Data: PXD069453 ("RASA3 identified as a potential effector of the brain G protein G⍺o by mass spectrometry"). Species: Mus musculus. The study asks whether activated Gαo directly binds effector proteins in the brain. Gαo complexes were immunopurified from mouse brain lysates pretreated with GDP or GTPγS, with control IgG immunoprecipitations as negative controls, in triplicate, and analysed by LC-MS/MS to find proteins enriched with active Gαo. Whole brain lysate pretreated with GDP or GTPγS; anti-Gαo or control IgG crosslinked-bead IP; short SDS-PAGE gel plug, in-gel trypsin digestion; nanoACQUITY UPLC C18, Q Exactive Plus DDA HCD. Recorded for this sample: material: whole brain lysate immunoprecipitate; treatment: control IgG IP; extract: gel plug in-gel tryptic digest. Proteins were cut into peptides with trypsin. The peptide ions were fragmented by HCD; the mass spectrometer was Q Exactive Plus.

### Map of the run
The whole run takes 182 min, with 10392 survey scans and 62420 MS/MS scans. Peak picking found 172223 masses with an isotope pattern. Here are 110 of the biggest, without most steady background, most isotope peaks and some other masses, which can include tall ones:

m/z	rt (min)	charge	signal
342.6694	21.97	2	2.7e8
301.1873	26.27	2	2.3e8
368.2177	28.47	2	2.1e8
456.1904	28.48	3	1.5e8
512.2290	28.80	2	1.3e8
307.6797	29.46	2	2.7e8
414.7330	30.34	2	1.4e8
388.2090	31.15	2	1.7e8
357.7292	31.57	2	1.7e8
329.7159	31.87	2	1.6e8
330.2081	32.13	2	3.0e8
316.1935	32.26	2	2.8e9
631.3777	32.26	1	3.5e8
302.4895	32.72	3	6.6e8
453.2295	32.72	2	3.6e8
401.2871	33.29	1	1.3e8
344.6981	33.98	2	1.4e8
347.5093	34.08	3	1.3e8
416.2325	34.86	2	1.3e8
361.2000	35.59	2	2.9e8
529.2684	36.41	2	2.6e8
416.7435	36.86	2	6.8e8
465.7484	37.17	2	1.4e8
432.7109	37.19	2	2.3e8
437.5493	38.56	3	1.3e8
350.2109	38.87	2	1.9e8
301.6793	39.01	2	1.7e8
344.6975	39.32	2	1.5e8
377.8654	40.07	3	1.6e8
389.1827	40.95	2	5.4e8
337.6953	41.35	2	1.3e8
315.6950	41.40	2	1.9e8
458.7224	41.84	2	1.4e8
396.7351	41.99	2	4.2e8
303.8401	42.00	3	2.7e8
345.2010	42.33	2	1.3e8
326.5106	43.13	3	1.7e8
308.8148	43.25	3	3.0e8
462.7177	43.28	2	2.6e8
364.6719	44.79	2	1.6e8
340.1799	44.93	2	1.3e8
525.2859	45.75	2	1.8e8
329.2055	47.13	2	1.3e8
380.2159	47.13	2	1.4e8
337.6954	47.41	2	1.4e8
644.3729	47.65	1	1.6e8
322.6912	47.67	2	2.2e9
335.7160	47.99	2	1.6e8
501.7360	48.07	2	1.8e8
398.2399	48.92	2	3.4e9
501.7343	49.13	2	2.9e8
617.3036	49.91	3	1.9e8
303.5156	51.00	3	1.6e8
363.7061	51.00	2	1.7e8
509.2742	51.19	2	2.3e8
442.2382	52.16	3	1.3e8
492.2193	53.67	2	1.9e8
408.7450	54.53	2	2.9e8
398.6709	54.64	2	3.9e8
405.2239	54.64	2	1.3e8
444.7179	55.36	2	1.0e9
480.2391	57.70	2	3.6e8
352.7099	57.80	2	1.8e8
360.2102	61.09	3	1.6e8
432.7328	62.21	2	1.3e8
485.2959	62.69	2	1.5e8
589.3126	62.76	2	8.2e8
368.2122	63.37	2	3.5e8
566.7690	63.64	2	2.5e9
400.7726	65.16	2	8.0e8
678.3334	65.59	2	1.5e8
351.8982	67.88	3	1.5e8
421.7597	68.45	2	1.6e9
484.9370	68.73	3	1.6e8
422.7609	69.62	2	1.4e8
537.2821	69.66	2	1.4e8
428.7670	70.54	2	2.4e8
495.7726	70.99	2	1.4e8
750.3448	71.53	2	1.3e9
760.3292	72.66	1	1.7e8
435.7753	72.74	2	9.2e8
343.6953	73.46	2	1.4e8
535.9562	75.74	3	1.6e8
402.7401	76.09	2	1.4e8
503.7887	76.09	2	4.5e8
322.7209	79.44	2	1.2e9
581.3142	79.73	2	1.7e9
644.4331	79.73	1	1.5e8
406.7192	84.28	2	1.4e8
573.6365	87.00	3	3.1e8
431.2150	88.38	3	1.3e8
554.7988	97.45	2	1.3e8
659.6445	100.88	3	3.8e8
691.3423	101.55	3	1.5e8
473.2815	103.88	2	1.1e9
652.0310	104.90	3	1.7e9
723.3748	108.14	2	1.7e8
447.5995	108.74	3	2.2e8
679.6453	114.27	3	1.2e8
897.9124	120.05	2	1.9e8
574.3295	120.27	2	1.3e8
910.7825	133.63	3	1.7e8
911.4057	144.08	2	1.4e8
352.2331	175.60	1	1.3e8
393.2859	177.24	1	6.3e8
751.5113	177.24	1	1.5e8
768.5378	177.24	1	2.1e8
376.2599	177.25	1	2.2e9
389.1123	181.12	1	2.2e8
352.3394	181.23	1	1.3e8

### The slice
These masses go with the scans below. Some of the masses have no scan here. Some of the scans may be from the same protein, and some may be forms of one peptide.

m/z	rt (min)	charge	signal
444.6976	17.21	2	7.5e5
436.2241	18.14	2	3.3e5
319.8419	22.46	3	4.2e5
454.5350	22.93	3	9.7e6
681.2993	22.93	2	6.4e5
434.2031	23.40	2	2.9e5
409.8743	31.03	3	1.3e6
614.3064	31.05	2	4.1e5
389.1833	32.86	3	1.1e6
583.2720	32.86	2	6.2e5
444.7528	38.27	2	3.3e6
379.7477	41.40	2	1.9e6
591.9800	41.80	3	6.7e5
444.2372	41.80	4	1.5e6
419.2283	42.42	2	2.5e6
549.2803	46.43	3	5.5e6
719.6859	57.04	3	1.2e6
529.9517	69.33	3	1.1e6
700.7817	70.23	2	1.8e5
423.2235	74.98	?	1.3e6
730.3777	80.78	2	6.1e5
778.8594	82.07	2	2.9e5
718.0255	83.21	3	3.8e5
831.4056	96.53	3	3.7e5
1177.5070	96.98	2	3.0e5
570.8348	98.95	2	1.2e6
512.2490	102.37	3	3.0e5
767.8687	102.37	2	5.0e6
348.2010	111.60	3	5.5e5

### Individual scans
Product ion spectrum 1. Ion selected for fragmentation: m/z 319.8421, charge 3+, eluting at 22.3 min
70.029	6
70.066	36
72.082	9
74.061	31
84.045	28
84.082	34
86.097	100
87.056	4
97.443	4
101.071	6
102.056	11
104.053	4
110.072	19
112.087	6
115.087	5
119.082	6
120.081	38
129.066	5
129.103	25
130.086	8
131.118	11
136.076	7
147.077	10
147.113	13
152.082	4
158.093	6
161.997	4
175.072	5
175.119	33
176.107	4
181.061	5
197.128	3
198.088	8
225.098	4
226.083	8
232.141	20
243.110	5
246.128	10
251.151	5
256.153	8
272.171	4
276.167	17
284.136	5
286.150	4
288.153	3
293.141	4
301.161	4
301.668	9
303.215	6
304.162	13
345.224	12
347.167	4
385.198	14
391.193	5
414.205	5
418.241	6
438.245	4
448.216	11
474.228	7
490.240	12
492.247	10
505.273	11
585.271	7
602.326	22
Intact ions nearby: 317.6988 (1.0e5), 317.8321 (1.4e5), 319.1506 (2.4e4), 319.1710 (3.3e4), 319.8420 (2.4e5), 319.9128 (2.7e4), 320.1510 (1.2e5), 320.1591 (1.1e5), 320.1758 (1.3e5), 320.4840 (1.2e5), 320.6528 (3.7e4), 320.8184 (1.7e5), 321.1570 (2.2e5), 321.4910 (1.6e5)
Interpretation: LQNPSDRK
P(correct): 98%
Ions assigned: 70.07 [imm. P], 74.06 [y(1)++], 84.05 [imm. Q-NH3], 84.08 [imm. K-NH3], 86.10 [imm. L/I], 87.06 [imm. N], 101.07 [imm. Q], 112.09 [imm. R-NH3], 129.10 [y(1)-H2O+], 130.09 [y(1)-NH3+], 147.11 [y(1)+], 301.67 [y(5)++], 303.22 [y(2)+], 414.21 [y(7)-NH3++], 418.24 [y(3)+], 505.27 [y(4)+], 602.33 [y(5)+]

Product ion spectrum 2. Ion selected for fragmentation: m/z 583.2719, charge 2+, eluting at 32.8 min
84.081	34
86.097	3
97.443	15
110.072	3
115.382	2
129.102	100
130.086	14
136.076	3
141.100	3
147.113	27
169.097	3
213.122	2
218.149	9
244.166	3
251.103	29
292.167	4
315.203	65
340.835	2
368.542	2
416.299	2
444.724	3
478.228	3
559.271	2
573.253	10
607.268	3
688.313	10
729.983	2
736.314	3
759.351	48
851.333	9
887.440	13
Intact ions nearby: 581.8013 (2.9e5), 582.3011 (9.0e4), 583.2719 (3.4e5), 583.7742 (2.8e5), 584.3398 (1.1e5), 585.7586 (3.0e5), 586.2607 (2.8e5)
Interpretation: DYKAEEDPAK
P(correct): 99%
Ions assigned: 84.08 [imm. K-NH3], 129.10 [y(1)-H2O+], 130.09 [y(1)-NH3+], 136.08 [imm. Y], 141.10 [int. PA-CO], 147.11 [y(1)+], 169.10 [int. PA], 218.15 [y(2)+], 251.10 [a(2)+], 292.17 [int. YK], 315.20 [y(3)+], 478.23 [b(4)+], 559.27 [y(5)+], 607.27 [b(5)+], 688.31 [y(6)+], 736.31 [b(6)+], 759.35 [y(7)+], 851.33 [b(7)+], 887.44 [y(8)+]

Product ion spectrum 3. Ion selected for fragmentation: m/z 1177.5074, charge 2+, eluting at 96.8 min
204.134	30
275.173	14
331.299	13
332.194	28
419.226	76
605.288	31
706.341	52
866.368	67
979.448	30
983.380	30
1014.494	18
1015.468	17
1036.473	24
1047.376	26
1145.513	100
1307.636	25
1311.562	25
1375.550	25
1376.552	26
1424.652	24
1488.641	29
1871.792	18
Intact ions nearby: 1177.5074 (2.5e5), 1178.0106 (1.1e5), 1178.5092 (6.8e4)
Interpretation: unidentified

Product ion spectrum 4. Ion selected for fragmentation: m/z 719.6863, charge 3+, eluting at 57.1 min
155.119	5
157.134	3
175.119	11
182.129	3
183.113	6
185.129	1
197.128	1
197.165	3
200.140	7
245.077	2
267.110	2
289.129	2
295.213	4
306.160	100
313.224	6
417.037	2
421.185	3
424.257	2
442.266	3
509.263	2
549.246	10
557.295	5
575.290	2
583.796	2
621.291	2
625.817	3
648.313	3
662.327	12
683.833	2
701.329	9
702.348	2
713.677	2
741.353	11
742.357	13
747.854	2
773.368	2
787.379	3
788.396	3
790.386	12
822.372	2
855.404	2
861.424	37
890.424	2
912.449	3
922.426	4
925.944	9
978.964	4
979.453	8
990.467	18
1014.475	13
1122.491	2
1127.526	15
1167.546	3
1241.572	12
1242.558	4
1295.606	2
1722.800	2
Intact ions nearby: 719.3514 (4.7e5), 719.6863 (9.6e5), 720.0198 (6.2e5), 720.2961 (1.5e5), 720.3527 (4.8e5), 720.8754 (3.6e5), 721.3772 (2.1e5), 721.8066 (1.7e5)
Interpretation: KALEDETKNHEAQIQDMR via the M+1 peak
P(correct): 90%
Ions assigned: 157.13 [int. AL-CO], 175.12 [y(1)+], 182.13 [b(2)-H2O+], 183.11 [b(2)-NH3+], 185.13 [int. AL], 200.14 [b(2)+], 245.08 [int. ED], 267.11 [int. HE], 289.13 [y(2)-NH3+], 295.21 [b(3)-H2O+], 306.16 [y(2)+], 313.22 [b(3)+], 421.19 [y(3)+], 424.26 [b(4)-H2O+], 442.27 [b(4)+], 549.25 [y(4)+], 557.30 [b(5)+], 575.29 [b(10)-NH3++], 583.80 [b(10)++], 621.29 [y(10)++], 648.31 [b(11)++], 662.33 [y(5)+], 683.83 [b(12)++], 713.68 [prec-NH3+++], 747.85 [b(13)++], 773.37 [y(6)-NH3+], 787.38 [b(7)+], 790.39 [y(6)+], 861.42 [y(7)+], 922.43 [y(15)++], 925.94 [b(16)++], 978.96 [y(16)++], 990.47 [y(8)+], 1014.48 [y(17)++], 1127.53 [y(9)+], 1241.57 [y(10)+], 1295.61 [b(11)+]

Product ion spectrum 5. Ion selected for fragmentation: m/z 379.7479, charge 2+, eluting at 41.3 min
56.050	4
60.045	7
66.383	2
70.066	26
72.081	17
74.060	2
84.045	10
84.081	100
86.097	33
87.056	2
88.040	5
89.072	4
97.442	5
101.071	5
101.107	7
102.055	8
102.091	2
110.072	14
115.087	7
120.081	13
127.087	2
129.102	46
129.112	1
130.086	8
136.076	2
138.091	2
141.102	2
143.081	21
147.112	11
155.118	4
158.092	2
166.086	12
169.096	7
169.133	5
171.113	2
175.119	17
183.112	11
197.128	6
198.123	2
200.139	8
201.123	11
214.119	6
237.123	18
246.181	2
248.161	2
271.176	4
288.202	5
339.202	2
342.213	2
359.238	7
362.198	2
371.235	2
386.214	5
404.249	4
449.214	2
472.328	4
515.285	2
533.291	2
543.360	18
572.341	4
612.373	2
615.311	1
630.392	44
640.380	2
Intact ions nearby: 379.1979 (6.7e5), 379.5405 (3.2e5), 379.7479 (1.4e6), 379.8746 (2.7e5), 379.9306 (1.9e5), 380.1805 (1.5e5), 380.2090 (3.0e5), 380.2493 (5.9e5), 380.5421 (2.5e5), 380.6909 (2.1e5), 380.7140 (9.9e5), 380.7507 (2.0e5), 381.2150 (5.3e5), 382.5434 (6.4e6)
Interpretation: KSALALR
P(correct): 99%
Ions assigned: 60.05 [imm. S], 84.08 [imm. K-NH3], 86.10 [imm. L/I], 101.11 [a(1)+], 129.11 [imm. R], 158.09 [y(1)-NH3+], 175.12 [y(1)+], 198.12 [b(2)-H2O+], 271.18 [y(2)-NH3+], 288.20 [y(2)+], 342.21 [y(3)-NH3+], 359.24 [y(3)+], 371.24 [prec-NH3++], 472.33 [y(4)+], 543.36 [y(5)+], 630.39 [y(6)+]

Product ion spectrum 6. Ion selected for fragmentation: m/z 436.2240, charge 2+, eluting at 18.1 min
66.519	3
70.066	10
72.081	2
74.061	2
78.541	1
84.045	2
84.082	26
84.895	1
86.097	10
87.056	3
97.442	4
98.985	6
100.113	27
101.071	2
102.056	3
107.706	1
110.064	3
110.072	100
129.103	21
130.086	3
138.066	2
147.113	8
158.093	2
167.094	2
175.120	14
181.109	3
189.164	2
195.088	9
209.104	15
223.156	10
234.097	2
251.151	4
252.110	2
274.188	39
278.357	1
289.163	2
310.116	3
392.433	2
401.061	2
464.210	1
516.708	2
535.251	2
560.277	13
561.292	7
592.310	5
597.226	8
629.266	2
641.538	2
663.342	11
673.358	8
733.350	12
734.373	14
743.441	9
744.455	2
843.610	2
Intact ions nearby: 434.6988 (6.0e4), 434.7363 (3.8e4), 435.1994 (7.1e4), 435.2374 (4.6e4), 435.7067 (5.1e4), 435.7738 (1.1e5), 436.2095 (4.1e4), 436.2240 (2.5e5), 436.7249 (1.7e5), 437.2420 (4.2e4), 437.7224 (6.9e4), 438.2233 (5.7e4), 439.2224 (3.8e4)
Interpretation: none found

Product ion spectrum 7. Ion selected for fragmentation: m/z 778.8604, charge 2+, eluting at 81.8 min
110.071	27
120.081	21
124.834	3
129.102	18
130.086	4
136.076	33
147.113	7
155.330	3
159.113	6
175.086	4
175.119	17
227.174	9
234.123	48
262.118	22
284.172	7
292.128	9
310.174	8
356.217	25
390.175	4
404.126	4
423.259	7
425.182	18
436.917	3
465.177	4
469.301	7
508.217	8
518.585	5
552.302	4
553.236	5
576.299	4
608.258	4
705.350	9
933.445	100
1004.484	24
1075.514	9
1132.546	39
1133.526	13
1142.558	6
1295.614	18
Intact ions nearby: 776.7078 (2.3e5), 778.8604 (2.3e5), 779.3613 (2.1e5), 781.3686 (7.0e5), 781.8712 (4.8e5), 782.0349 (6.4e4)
Interpretation: NFYGAAPMTAETQR
P(correct): 99%
Ions assigned: 120.08 [imm. F], 136.08 [imm. Y], 175.12 [y(1)+], 234.12 [a(2)+], 262.12 [b(2)+], 292.13 [int. YGA], 425.18 [b(3)+], 465.18 [b(4)-NH3+], 553.24 [b(5)+], 705.35 [y(6)+], 933.45 [y(8)+], 1004.48 [y(9)+], 1075.51 [y(10)+], 1132.55 [y(11)+], 1295.61 [y(12)+]

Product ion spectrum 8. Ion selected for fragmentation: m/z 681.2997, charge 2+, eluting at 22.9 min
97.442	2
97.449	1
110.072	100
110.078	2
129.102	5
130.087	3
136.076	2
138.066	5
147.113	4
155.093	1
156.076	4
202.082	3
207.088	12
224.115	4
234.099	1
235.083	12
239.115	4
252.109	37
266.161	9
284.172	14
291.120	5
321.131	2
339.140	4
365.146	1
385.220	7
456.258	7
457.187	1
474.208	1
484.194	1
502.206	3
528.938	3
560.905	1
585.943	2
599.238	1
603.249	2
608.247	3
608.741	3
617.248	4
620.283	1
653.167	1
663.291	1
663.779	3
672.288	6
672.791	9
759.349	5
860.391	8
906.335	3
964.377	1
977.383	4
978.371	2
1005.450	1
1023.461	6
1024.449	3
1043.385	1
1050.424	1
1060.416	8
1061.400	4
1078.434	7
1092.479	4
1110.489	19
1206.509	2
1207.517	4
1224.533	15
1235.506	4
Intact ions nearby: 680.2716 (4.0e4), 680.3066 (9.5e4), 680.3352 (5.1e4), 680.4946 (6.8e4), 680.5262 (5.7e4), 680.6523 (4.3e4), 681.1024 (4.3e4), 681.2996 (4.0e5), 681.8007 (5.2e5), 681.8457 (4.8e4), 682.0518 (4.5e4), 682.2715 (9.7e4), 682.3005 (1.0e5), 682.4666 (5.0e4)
Interpretation: HNSYTC[Carbamidomethyl]E[Methyl]ATHK
P(correct): 90%
Ions assigned: 110.07 [imm. H], 129.10 [y(1)-H2O+], 130.09 [y(1)-NH3+], 136.08 [imm. Y], 147.11 [y(1)+], 202.08 [int. NS], 224.12 [a(2)+], 234.10 [b(2)-H2O+], 235.08 [b(2)-NH3+], 239.12 [int. TH], 252.11 [b(2)+], 266.16 [y(2)-H2O+], 284.17 [y(2)+], 321.13 [b(3)-H2O+], 339.14 [b(3)+], 365.15 [int. NSY], 385.22 [y(3)+], 456.26 [y(4)+], 474.21 [a(4)+], 484.19 [b(4)-H2O+], 502.21 [b(4)+], 599.24 [b(10)-H2O++], 603.25 [b(5)+], 608.25 [b(10)++], 672.29 [prec-H2O++], 672.79 [prec-NH3++], 759.35 [y(6)+], 860.39 [y(7)+], 906.34 [b(7)+], 977.38 [b(8)+], 1005.45 [y(8)-H2O+], 1023.46 [y(8)+], 1060.42 [b(9)-H2O+], 1061.40 [b(9)-NH3+], 1078.43 [b(9)+], 1092.48 [y(9)-H2O+], 1110.49 [y(9)+], 1206.51 [y(10)-H2O+], 1207.52 [y(10)-NH3+], 1224.53 [y(10)+]

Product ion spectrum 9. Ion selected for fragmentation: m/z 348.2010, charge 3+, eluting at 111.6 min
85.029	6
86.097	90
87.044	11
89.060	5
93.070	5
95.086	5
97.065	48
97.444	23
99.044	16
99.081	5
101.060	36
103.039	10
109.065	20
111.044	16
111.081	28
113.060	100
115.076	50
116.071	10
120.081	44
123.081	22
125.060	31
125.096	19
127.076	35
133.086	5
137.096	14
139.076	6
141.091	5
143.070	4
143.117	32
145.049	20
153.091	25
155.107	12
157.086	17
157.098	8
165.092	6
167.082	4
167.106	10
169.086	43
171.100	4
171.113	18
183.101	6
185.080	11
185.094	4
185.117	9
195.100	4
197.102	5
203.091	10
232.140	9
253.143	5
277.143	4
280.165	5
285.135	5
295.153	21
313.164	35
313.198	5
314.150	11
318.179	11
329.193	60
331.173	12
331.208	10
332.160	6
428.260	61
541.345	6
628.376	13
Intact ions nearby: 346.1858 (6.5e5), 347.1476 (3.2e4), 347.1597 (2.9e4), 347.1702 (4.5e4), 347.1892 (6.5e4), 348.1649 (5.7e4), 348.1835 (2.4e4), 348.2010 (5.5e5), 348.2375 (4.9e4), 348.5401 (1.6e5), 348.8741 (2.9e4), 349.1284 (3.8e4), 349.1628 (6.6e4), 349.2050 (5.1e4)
Interpretation: RAGKPFGPGR
P(correct): 40%
Ions assigned: 120.08 [imm. F], 232.14 [y(2)+], 329.19 [y(3)+]

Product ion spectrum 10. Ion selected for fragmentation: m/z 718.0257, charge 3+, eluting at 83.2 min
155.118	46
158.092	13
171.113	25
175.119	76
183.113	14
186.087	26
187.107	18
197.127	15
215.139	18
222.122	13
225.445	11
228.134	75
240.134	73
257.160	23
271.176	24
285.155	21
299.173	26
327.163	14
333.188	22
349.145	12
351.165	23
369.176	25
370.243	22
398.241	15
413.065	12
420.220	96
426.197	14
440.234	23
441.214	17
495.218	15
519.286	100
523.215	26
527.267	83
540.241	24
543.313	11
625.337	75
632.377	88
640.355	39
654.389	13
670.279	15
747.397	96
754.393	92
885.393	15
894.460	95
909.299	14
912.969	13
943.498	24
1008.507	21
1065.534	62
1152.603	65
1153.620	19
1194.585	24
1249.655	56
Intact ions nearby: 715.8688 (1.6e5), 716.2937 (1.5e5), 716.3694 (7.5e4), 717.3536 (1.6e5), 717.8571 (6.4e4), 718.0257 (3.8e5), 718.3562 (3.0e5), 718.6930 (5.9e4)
Interpretation: LGGAVEDSSSPPSTLNLSGAHR
P(correct): 99%
Ions assigned: 158.09 [y(1)-NH3+], 171.11 [b(2)+], 175.12 [y(1)+], 186.09 [int. GGA], 197.13 [int. TL-H2O], 215.14 [int. TL], 228.13 [b(3)+], 271.18 [a(4)+], 285.16 [int. GGAV], 299.17 [b(4)+], 369.18 [int. SSPP], 370.24 [a(5)+], 398.24 [b(5)+], 440.23 [y(4)+], 519.29 [y(10)-H2O++], 527.27 [y(5)+], 625.34 [y(12)++], 640.36 [y(6)+], 754.39 [y(7)+], 885.39 [b(10)-H2O+], 1152.60 [y(11)+], 1249.66 [y(12)+]

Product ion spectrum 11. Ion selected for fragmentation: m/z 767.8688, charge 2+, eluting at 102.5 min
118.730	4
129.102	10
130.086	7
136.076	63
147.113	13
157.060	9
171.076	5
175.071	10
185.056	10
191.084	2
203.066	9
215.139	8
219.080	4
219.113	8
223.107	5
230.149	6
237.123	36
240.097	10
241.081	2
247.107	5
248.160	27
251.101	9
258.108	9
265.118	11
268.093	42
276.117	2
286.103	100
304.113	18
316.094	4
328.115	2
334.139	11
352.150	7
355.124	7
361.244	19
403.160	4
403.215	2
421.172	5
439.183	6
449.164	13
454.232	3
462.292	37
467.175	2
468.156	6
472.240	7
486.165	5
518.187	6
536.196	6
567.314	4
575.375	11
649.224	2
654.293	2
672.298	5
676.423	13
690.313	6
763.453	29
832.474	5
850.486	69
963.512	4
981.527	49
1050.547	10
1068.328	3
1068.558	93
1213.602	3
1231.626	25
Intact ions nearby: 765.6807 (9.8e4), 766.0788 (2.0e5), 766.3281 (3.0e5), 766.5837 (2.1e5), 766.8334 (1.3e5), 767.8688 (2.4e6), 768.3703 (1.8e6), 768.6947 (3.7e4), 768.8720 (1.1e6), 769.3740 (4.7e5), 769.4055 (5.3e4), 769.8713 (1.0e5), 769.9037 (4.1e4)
Interpretation: DSTYSMSSTLTLTK
P(correct): 99%
Ions assigned: 129.10 [y(1)-H2O+], 130.09 [y(1)-NH3+], 136.08 [imm. Y], 147.11 [y(1)+], 175.07 [a(2)+], 185.06 [b(2)-H2O+], 191.08 [int. SM-CO], 203.07 [b(2)+], 215.14 [int. TL], 219.08 [int. SM], 223.11 [int. YS-CO], 230.15 [y(2)-H2O+], 237.12 [int. TY-CO], 247.11 [int. TY-H2O], 248.16 [y(2)+], 251.10 [int. YS], 265.12 [int. TY], 276.12 [a(3)+], 286.10 [b(3)-H2O+], 304.11 [b(3)+], 334.14 [int. STY-H2O], 352.15 [int. STY], 361.24 [y(3)+], 403.22 [int. STLT], 439.18 [a(4)+], 449.16 [b(4)-H2O+], 462.29 [y(4)+], 467.18 [b(4)+], 536.20 [b(5)-H2O+], 575.38 [y(5)+], 676.42 [y(6)+], 763.45 [y(7)+], 832.47 [y(8)-H2O+], 850.49 [y(8)+], 963.51 [y(9)-H2O+], 981.53 [y(9)+], 1050.55 [y(10)-H2O+], 1068.56 [y(10)+], 1213.60 [y(11)-H2O+], 1231.63 [y(11)+]

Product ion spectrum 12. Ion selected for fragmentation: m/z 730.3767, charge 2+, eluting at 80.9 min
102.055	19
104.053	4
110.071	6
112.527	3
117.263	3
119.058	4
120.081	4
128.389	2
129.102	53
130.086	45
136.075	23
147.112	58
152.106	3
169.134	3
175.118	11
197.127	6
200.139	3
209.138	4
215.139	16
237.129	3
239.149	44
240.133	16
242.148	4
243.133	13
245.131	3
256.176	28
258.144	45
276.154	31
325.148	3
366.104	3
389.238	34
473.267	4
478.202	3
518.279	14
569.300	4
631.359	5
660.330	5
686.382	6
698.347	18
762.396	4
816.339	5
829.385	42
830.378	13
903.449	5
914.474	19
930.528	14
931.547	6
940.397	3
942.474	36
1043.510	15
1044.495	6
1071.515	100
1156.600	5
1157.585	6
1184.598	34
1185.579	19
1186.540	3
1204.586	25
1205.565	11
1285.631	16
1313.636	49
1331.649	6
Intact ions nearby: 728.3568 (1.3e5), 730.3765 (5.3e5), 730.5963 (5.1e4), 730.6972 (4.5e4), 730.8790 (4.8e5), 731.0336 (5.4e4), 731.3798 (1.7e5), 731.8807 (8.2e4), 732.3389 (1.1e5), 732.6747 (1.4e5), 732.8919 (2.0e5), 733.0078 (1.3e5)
Interpretation: VRPSEEMIELEK
P(correct): 99%
Ions assigned: 102.06 [imm. E], 104.05 [imm. M], 129.10 [y(1)-H2O+], 130.09 [y(1)-NH3+], 147.11 [y(1)+], 215.14 [int. IE-CO], 239.15 [b(2)-NH3+], 243.13 [int. IE], 245.13 [int. MI], 256.18 [b(2)+], 258.14 [y(2)-H2O+], 276.15 [y(2)+], 389.24 [y(3)+], 518.28 [y(4)+], 569.30 [b(5)+], 631.36 [y(5)+], 698.35 [b(6)+], 762.40 [y(6)+], 829.39 [b(7)+], 914.47 [a(8)+], 942.47 [b(8)+], 1043.51 [a(9)+], 1071.52 [b(9)+], 1156.60 [a(10)+], 1184.60 [b(10)+], 1204.59 [y(10)+], 1313.64 [b(11)+]

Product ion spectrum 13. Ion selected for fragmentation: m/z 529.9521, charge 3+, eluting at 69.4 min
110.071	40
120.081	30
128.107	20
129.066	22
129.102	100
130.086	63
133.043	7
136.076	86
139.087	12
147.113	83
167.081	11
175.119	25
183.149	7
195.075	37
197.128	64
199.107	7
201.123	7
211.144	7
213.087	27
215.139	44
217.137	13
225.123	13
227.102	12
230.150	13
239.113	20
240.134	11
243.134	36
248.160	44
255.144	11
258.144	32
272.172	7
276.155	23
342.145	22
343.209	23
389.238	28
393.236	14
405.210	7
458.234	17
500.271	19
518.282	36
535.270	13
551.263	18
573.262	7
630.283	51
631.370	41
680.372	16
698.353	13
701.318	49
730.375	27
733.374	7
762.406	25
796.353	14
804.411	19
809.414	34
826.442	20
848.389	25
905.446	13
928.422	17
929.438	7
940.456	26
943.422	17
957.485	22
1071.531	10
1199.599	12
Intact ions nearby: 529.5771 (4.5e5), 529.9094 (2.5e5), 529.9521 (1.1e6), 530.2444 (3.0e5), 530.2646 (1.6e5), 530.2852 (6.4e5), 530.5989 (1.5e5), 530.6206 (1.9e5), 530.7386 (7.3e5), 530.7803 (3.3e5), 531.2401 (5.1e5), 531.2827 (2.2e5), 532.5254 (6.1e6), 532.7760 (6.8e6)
Against scan 12, the neutral mass is about 128.10 Da heavier. Shared peaks include that scan's y(1)+, y(2)+, y(3)+, y(4)+, y(5)+ and y(6)+. Shifted by that mass: scan 12's b(6)+ to 826.44 (b(7)+ here), b(7)+ to 957.49 (b(8)+ here), b(9)+ to 1199.60 (b(10)+ here).
Interpretation: KVRPSEEMIELEK
P(correct): 99%
Ions assigned: 129.10 [y(1)-H2O+], 130.09 [y(1)-NH3+], 147.11 [y(1)+], 211.14 [b(2)-NH3+], 258.14 [y(2)-H2O+], 276.16 [y(2)+], 389.24 [y(3)+], 405.21 [b(7)-NH3++], 500.27 [y(4)-H2O+], 518.28 [y(4)+], 631.37 [y(5)+], 680.37 [b(6)-NH3+], 730.38 [y(12)++], 762.41 [y(6)+], 809.41 [b(7)-NH3+], 826.44 [b(7)+], 940.46 [b(8)-NH3+], 957.49 [b(8)+], 1199.60 [b(10)+]

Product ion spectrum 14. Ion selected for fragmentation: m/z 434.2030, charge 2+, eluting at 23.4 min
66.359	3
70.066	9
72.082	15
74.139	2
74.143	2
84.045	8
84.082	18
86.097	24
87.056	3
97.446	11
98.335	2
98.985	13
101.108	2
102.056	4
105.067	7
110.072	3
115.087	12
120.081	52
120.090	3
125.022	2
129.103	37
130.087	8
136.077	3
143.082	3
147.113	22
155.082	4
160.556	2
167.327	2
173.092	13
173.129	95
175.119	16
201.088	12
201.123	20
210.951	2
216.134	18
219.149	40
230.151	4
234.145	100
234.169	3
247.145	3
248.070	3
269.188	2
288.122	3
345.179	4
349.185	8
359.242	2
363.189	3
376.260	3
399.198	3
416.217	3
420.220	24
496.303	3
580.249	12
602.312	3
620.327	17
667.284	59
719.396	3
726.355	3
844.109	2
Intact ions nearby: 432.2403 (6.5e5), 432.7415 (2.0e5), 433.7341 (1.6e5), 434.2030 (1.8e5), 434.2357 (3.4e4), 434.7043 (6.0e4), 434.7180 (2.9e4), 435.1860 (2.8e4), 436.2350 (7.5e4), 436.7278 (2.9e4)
Interpretation: SLSC[Carbamidomethyl]ASSR
P(correct): 99%
Ions assigned: 86.10 [imm. L/I], 173.13 [a(2)+], 175.12 [y(1)+], 201.12 [b(2)+], 349.19 [y(3)+], 420.22 [y(4)+], 580.25 [y(5)+], 667.28 [y(6)+]

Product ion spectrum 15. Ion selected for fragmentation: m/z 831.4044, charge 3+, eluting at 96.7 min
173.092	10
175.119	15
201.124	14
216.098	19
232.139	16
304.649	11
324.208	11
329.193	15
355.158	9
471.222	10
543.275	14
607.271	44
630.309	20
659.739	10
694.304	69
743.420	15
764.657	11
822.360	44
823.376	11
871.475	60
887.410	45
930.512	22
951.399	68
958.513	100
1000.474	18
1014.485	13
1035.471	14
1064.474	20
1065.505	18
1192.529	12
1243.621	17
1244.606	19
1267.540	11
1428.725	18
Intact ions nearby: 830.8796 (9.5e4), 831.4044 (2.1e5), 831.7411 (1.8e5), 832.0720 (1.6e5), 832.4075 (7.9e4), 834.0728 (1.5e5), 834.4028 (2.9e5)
Interpretation: TARPFGIQSPGTSQIEQSPM[Oxidation]MGR
P(correct): 55%
Close rivals: TARPFGIQSPGTSQIEQSPMM[Oxidation]GR (40%)
The fragments leave the site open.
Ions assigned for the first candidate: 173.09 [b(2)+], 175.12 [y(1)+], 216.10 [int. QS], 232.14 [y(2)+], 329.19 [b(3)+], 471.22 [int. PGTSQ], 607.27 [y(5)+], 694.30 [y(6)+], 743.42 [b(7)+], 822.36 [y(7)+], 871.48 [b(8)+], 930.51 [a(9)+], 951.40 [y(8)+], 958.51 [b(9)+], 1064.47 [y(9)+], 1065.51 [b(20)++], 1192.53 [y(10)+], 1428.73 [b(14)+]

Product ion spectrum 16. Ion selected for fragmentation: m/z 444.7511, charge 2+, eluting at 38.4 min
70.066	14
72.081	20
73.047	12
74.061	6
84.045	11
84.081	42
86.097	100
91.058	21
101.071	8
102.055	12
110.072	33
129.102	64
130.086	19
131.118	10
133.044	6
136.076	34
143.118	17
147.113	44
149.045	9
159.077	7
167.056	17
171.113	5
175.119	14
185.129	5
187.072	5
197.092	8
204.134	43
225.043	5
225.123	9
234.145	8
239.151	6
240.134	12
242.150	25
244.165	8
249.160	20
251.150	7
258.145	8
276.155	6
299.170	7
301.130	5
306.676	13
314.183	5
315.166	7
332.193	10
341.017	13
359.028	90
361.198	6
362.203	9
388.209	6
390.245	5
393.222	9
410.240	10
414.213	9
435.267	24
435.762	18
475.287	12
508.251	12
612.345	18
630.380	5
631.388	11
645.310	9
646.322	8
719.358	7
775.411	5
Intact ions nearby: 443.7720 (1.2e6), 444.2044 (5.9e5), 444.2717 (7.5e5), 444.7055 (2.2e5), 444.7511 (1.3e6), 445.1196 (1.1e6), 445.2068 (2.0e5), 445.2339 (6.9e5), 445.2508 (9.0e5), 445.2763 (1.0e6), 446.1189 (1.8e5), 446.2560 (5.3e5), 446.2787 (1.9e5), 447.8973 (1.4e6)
Interpretation: IYHLQSK
P(correct): 95%
Ions assigned: 84.05 [imm. Q-NH3], 84.08 [imm. K-NH3], 86.10 [imm. L/I], 101.07 [imm. Q], 110.07 [imm. H], 129.10 [y(1)-H2O+], 130.09 [y(1)-NH3+], 136.08 [imm. Y], 147.11 [y(1)+], 234.15 [y(2)+], 249.16 [a(2)+], 306.68 [y(5)++], 362.20 [y(3)+], 388.21 [y(6)++], 414.21 [b(3)+], 475.29 [y(4)+], 612.35 [y(5)+], 775.41 [y(6)+]

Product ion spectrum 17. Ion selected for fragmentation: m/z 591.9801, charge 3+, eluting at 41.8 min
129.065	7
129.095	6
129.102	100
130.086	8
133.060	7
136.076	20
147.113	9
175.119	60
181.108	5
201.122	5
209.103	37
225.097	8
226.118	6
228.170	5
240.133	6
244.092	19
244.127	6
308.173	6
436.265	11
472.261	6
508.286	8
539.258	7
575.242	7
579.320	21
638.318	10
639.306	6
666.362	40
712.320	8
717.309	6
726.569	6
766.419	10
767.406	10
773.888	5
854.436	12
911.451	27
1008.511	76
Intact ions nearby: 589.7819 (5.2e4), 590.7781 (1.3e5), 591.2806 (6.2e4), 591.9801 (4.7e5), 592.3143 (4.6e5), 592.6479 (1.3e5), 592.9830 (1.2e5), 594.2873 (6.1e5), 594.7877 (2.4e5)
Interpretation: KVAHSDKPGSTSAVSFR
P(correct): 99%
Ions assigned: 175.12 [y(1)+], 181.11 [int. AH-CO], 209.10 [int. AH], 225.10 [int. HS], 228.17 [b(2)+], 244.13 [int. DK], 308.17 [int. VAH], 436.27 [b(4)+], 508.29 [y(4)+], 579.32 [y(5)+], 638.32 [b(6)+], 666.36 [y(6)+], 766.42 [b(7)+], 767.41 [y(7)+], 773.89 [y(15)++], 854.44 [y(8)+], 911.45 [y(9)+], 1008.51 [y(10)+]

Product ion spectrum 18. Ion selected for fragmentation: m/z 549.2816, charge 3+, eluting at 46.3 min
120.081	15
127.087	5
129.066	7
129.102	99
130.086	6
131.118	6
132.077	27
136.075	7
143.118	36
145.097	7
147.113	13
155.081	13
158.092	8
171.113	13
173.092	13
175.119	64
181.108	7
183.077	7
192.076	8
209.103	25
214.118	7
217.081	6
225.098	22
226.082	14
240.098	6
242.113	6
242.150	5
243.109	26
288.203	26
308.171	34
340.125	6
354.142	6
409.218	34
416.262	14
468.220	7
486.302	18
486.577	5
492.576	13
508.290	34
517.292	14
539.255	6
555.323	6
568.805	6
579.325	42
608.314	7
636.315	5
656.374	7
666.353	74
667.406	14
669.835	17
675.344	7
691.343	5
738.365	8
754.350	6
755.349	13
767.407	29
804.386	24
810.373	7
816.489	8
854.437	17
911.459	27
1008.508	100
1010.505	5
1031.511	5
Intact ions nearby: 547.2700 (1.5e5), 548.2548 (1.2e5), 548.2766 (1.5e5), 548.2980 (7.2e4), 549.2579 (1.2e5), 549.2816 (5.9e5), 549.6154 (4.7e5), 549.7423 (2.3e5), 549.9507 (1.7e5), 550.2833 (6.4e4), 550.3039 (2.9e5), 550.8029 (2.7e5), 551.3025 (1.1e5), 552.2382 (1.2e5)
Against scan 17, this peptide measures about 128.10 Da lighter. The peaks in common include that scan's y(1)+, y(4)+, y(5)+, y(6)+, y(7)+, y(8)+, y(9)+ and y(10)+. Shifted by that mass: that scan's b(4)+ to 308.17 (b(3)+ here).
Interpretation: VAHSDKPGSTSAVSFR
P(correct): 99%
Ions assigned: 120.08 [imm. F], 127.09 [int. PG-CO], 143.12 [a(2)+], 155.08 [int. PG], 158.09 [y(1)-NH3+], 171.11 [b(2)+], 175.12 [y(1)+], 181.11 [int. AH-CO], 209.10 [int. AH], 225.10 [int. HS], 242.11 [int. PGS], 308.17 [b(3)+], 340.13 [int. HSD], 409.22 [y(3)+], 468.22 [int. HSDK], 492.58 [y(14)+++], 508.29 [y(4)+], 568.81 [y(11)++], 579.33 [y(5)+], 666.35 [y(6)+], 669.84 [y(13)++], 738.37 [y(14)++], 767.41 [y(7)+], 854.44 [y(8)+], 911.46 [y(9)+], 1008.51 [y(10)+]

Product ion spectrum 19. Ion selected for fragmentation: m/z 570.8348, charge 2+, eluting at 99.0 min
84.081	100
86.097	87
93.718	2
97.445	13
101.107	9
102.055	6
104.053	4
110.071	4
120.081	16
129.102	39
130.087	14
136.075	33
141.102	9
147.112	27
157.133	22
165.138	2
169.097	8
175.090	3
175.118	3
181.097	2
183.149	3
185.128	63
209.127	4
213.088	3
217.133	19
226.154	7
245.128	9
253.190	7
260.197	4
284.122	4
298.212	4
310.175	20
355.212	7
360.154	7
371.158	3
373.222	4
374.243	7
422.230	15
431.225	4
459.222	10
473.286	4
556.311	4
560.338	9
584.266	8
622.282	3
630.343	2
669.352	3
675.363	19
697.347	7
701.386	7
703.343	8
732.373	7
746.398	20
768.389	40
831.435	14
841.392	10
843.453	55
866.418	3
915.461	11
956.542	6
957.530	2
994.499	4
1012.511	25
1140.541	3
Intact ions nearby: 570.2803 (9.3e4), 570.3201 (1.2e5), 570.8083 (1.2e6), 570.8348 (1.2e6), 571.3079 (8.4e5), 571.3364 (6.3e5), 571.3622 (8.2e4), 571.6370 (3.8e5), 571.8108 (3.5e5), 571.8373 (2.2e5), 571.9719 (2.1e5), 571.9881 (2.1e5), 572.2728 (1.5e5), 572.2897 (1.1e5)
Interpretation: LALPADSVNIK
P(correct): 99%
Ions assigned: 84.08 [imm. K-NH3], 86.10 [imm. L/I], 101.11 [imm. K], 129.10 [y(1)-H2O+], 130.09 [y(1)-NH3+], 147.11 [y(1)+], 157.13 [a(2)+], 185.13 [b(2)+], 260.20 [y(2)+], 284.12 [int. PAD], 298.21 [b(3)+], 371.16 [int. PADS], 374.24 [y(3)+], 422.23 [y(8)++], 560.34 [y(5)+], 584.27 [int. PADSVN], 675.36 [y(6)+], 746.40 [y(7)+], 843.45 [y(8)+], 956.54 [y(9)+]
Probably mixed in: KPFPDFVYK, 2+, precursor 570.81. Ions: 226.15 [b(2)+], 310.18 [y(2)+], 373.22 [b(3)+], 556.31 [y(4)+], 732.37 [b(6)+], 768.39 [y(6)+], 831.44 [b(7)+], 915.46 [y(7)+], 994.50 [b(8)+], 1012.51 [y(8)+]

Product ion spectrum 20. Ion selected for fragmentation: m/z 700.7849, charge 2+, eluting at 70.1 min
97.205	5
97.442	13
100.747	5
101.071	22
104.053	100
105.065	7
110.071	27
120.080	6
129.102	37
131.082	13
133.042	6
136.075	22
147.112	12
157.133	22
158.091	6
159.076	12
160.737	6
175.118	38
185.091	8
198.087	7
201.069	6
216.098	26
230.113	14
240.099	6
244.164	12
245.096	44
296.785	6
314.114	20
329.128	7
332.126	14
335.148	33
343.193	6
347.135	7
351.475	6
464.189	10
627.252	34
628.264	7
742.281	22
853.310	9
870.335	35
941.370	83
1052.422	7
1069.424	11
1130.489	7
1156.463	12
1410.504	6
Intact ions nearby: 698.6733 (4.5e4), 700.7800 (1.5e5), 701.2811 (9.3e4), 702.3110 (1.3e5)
Interpretation: [Acetyl]-AMSQAQDYEC[Carbamidomethyl]R
P(correct): 99%
Ions assigned: 101.07 [imm. Q], 104.05 [imm. M], 133.04 [imm. C(cam)], 136.08 [imm. Y], 158.09 [y(1)-NH3+], 175.12 [y(1)+], 198.09 [int. SQ-H2O], 216.10 [int. SQ], 245.10 [b(2)+], 314.11 [b(3)-H2O+], 329.13 [int. MSQ-H2O], 332.13 [b(3)+], 335.15 [y(2)+], 347.14 [int. MSQ], 464.19 [y(3)+], 627.25 [y(4)+], 742.28 [y(5)+], 853.31 [y(6)-NH3+], 870.34 [y(6)+], 941.37 [y(7)+], 1069.42 [y(8)+], 1156.46 [y(9)+]

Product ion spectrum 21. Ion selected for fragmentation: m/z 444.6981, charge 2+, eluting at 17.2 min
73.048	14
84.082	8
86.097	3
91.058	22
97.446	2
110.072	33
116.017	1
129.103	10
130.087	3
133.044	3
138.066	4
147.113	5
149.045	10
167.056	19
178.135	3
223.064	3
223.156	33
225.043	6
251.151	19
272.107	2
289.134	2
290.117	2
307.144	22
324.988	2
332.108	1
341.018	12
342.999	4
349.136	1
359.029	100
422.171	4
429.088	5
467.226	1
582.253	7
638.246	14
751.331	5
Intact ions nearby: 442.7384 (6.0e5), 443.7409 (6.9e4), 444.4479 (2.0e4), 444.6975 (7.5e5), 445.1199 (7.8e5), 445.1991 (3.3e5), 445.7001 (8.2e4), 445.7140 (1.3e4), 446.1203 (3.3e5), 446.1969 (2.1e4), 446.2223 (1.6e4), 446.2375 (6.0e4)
Interpretation: HISEDC[Carbamidomethyl]K
P(correct): 99%
Ions assigned: 84.08 [imm. K-NH3], 86.10 [imm. L/I], 110.07 [imm. H], 129.10 [y(1)-H2O+], 130.09 [y(1)-NH3+], 133.04 [imm. C(cam)], 147.11 [y(1)+], 223.16 [a(2)+], 251.15 [b(2)+], 289.13 [y(2)-H2O+], 290.12 [y(2)-NH3+], 307.14 [y(2)+], 332.11 [int. SED], 422.17 [y(3)+], 467.23 [b(4)+], 582.25 [b(5)+], 638.25 [y(5)+], 751.33 [y(6)+]

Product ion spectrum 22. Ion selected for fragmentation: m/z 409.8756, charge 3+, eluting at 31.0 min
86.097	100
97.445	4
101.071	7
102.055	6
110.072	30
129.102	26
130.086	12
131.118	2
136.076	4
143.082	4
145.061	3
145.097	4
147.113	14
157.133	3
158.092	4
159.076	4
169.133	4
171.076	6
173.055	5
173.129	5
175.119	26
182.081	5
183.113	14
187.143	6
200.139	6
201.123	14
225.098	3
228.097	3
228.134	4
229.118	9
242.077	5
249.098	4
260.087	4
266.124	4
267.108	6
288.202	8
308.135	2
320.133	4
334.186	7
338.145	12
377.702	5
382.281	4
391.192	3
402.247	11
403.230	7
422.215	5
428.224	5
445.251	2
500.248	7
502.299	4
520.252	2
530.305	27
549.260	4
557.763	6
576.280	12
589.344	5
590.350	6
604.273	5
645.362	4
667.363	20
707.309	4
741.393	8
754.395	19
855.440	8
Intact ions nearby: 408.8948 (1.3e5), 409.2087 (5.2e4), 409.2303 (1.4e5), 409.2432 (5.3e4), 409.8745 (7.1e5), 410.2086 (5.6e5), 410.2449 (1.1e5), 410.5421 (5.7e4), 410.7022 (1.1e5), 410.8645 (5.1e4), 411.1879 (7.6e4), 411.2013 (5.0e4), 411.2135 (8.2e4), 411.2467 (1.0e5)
Interpretation: LDGSTSHQNLR
P(correct): 99%
Ions assigned: 86.10 [imm. L/I], 101.07 [imm. Q], 110.07 [imm. H], 145.06 [int. GS], 158.09 [y(1)-NH3+], 173.06 [int. DG], 175.12 [y(1)+], 200.14 [int. NL-CO], 201.12 [a(2)+], 225.10 [int. SH], 228.13 [int. NL], 229.12 [b(2)+], 242.08 [int. DGS-H2O], 260.09 [int. DGS], 266.12 [int. HQ], 288.20 [y(2)+], 334.19 [y(5)++], 377.70 [y(6)++], 402.25 [y(3)+], 428.22 [y(7)++], 500.25 [y(9)++], 530.31 [y(4)+], 549.26 [y(10)-NH3++], 557.76 [y(10)++], 667.36 [y(5)+], 754.40 [y(6)+], 855.44 [y(7)+]

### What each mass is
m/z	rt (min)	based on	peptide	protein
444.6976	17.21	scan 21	HISEDC[Carbamidomethyl]K	Ablim1
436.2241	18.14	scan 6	unknown	-
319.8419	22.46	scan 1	LQNPSDRK	Vapa
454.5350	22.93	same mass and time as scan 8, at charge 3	HNSYTC[Carbamidomethyl]E[Methyl]ATHK	Igkc
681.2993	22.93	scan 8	HNSYTC[Carbamidomethyl]E[Methyl]ATHK	Igkc
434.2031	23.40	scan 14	SLSC[Carbamidomethyl]ASSR	Dtna
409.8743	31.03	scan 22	LDGSTSHQNLR	Fsd1
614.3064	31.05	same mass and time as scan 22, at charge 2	LDGSTSHQNLR	Fsd1
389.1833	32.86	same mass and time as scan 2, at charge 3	DYKAEEDPAK	Pitpna
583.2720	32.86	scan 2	DYKAEEDPAK	Pitpna
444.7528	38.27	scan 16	IYHLQSK	Pitpna
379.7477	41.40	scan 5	KSALALR	Pakap
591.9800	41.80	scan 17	KVAHSDKPGSTSAVSFR	Vapa
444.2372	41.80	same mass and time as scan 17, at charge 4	KVAHSDKPGSTSAVSFR	Vapa
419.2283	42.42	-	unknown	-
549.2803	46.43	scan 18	VAHSDKPGSTSAVSFR	Vapa
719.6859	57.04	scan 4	KALEDETKNHEAQIQDMR via the M+1 peak	Myh10
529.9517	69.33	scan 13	KVRPSEEMIELEK	Pakap
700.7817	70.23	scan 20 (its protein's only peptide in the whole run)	[Acetyl]-AMSQAQDYEC[Carbamidomethyl]R	Arhgap39 (rests on one peptide)
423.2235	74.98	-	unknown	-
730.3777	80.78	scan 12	VRPSEEMIELEK	Pakap
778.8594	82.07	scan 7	NFYGAAPMTAETQR	Acsbg1
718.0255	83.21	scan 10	LGGAVEDSSSPPSTLNLSGAHR	Atcay
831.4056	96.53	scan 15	TARPFGIQSPGTSQIEQSPM[Oxidation]MGR (site uncertain)	Synpo
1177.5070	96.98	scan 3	unknown	-
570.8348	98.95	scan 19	LALPADSVNIK	Cul5
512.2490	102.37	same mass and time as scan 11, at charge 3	DSTYSMSSTLTLTK	Igkc
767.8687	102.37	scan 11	DSTYSMSSTLTLTK	Igkc
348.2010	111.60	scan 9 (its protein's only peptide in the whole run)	RAGKPFGPGR (only a guess)	Hic2, if the peptide is right (rests on one peptide)

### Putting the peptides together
- Scans 1, 17 and 18: 3 peptides of Vesicle-associated membrane protein-associated protein A (Vapa, Q9WV55). These scans cover residues 39-46 and 205-221 of its 249 residues.
- Scans 2 and 16: 2 peptides of Phosphatidylinositol transfer protein alpha isoform (Pitpna, P53810). These scans cover residues 62-68 and 154-163 of its 271 residues.
- Scans 5, 12 and 13: 3 peptides of PALM2-AKAP2 fusion protein (Pakap, O54931). These scans cover residues 404-416 and 1068-1074 of its 1089 residues.
- Scans 8 and 11: 2 peptides of Immunoglobulin kappa constant (Igkc, P01837). These scans cover residues 63-76 and 82-92 of its 107 residues.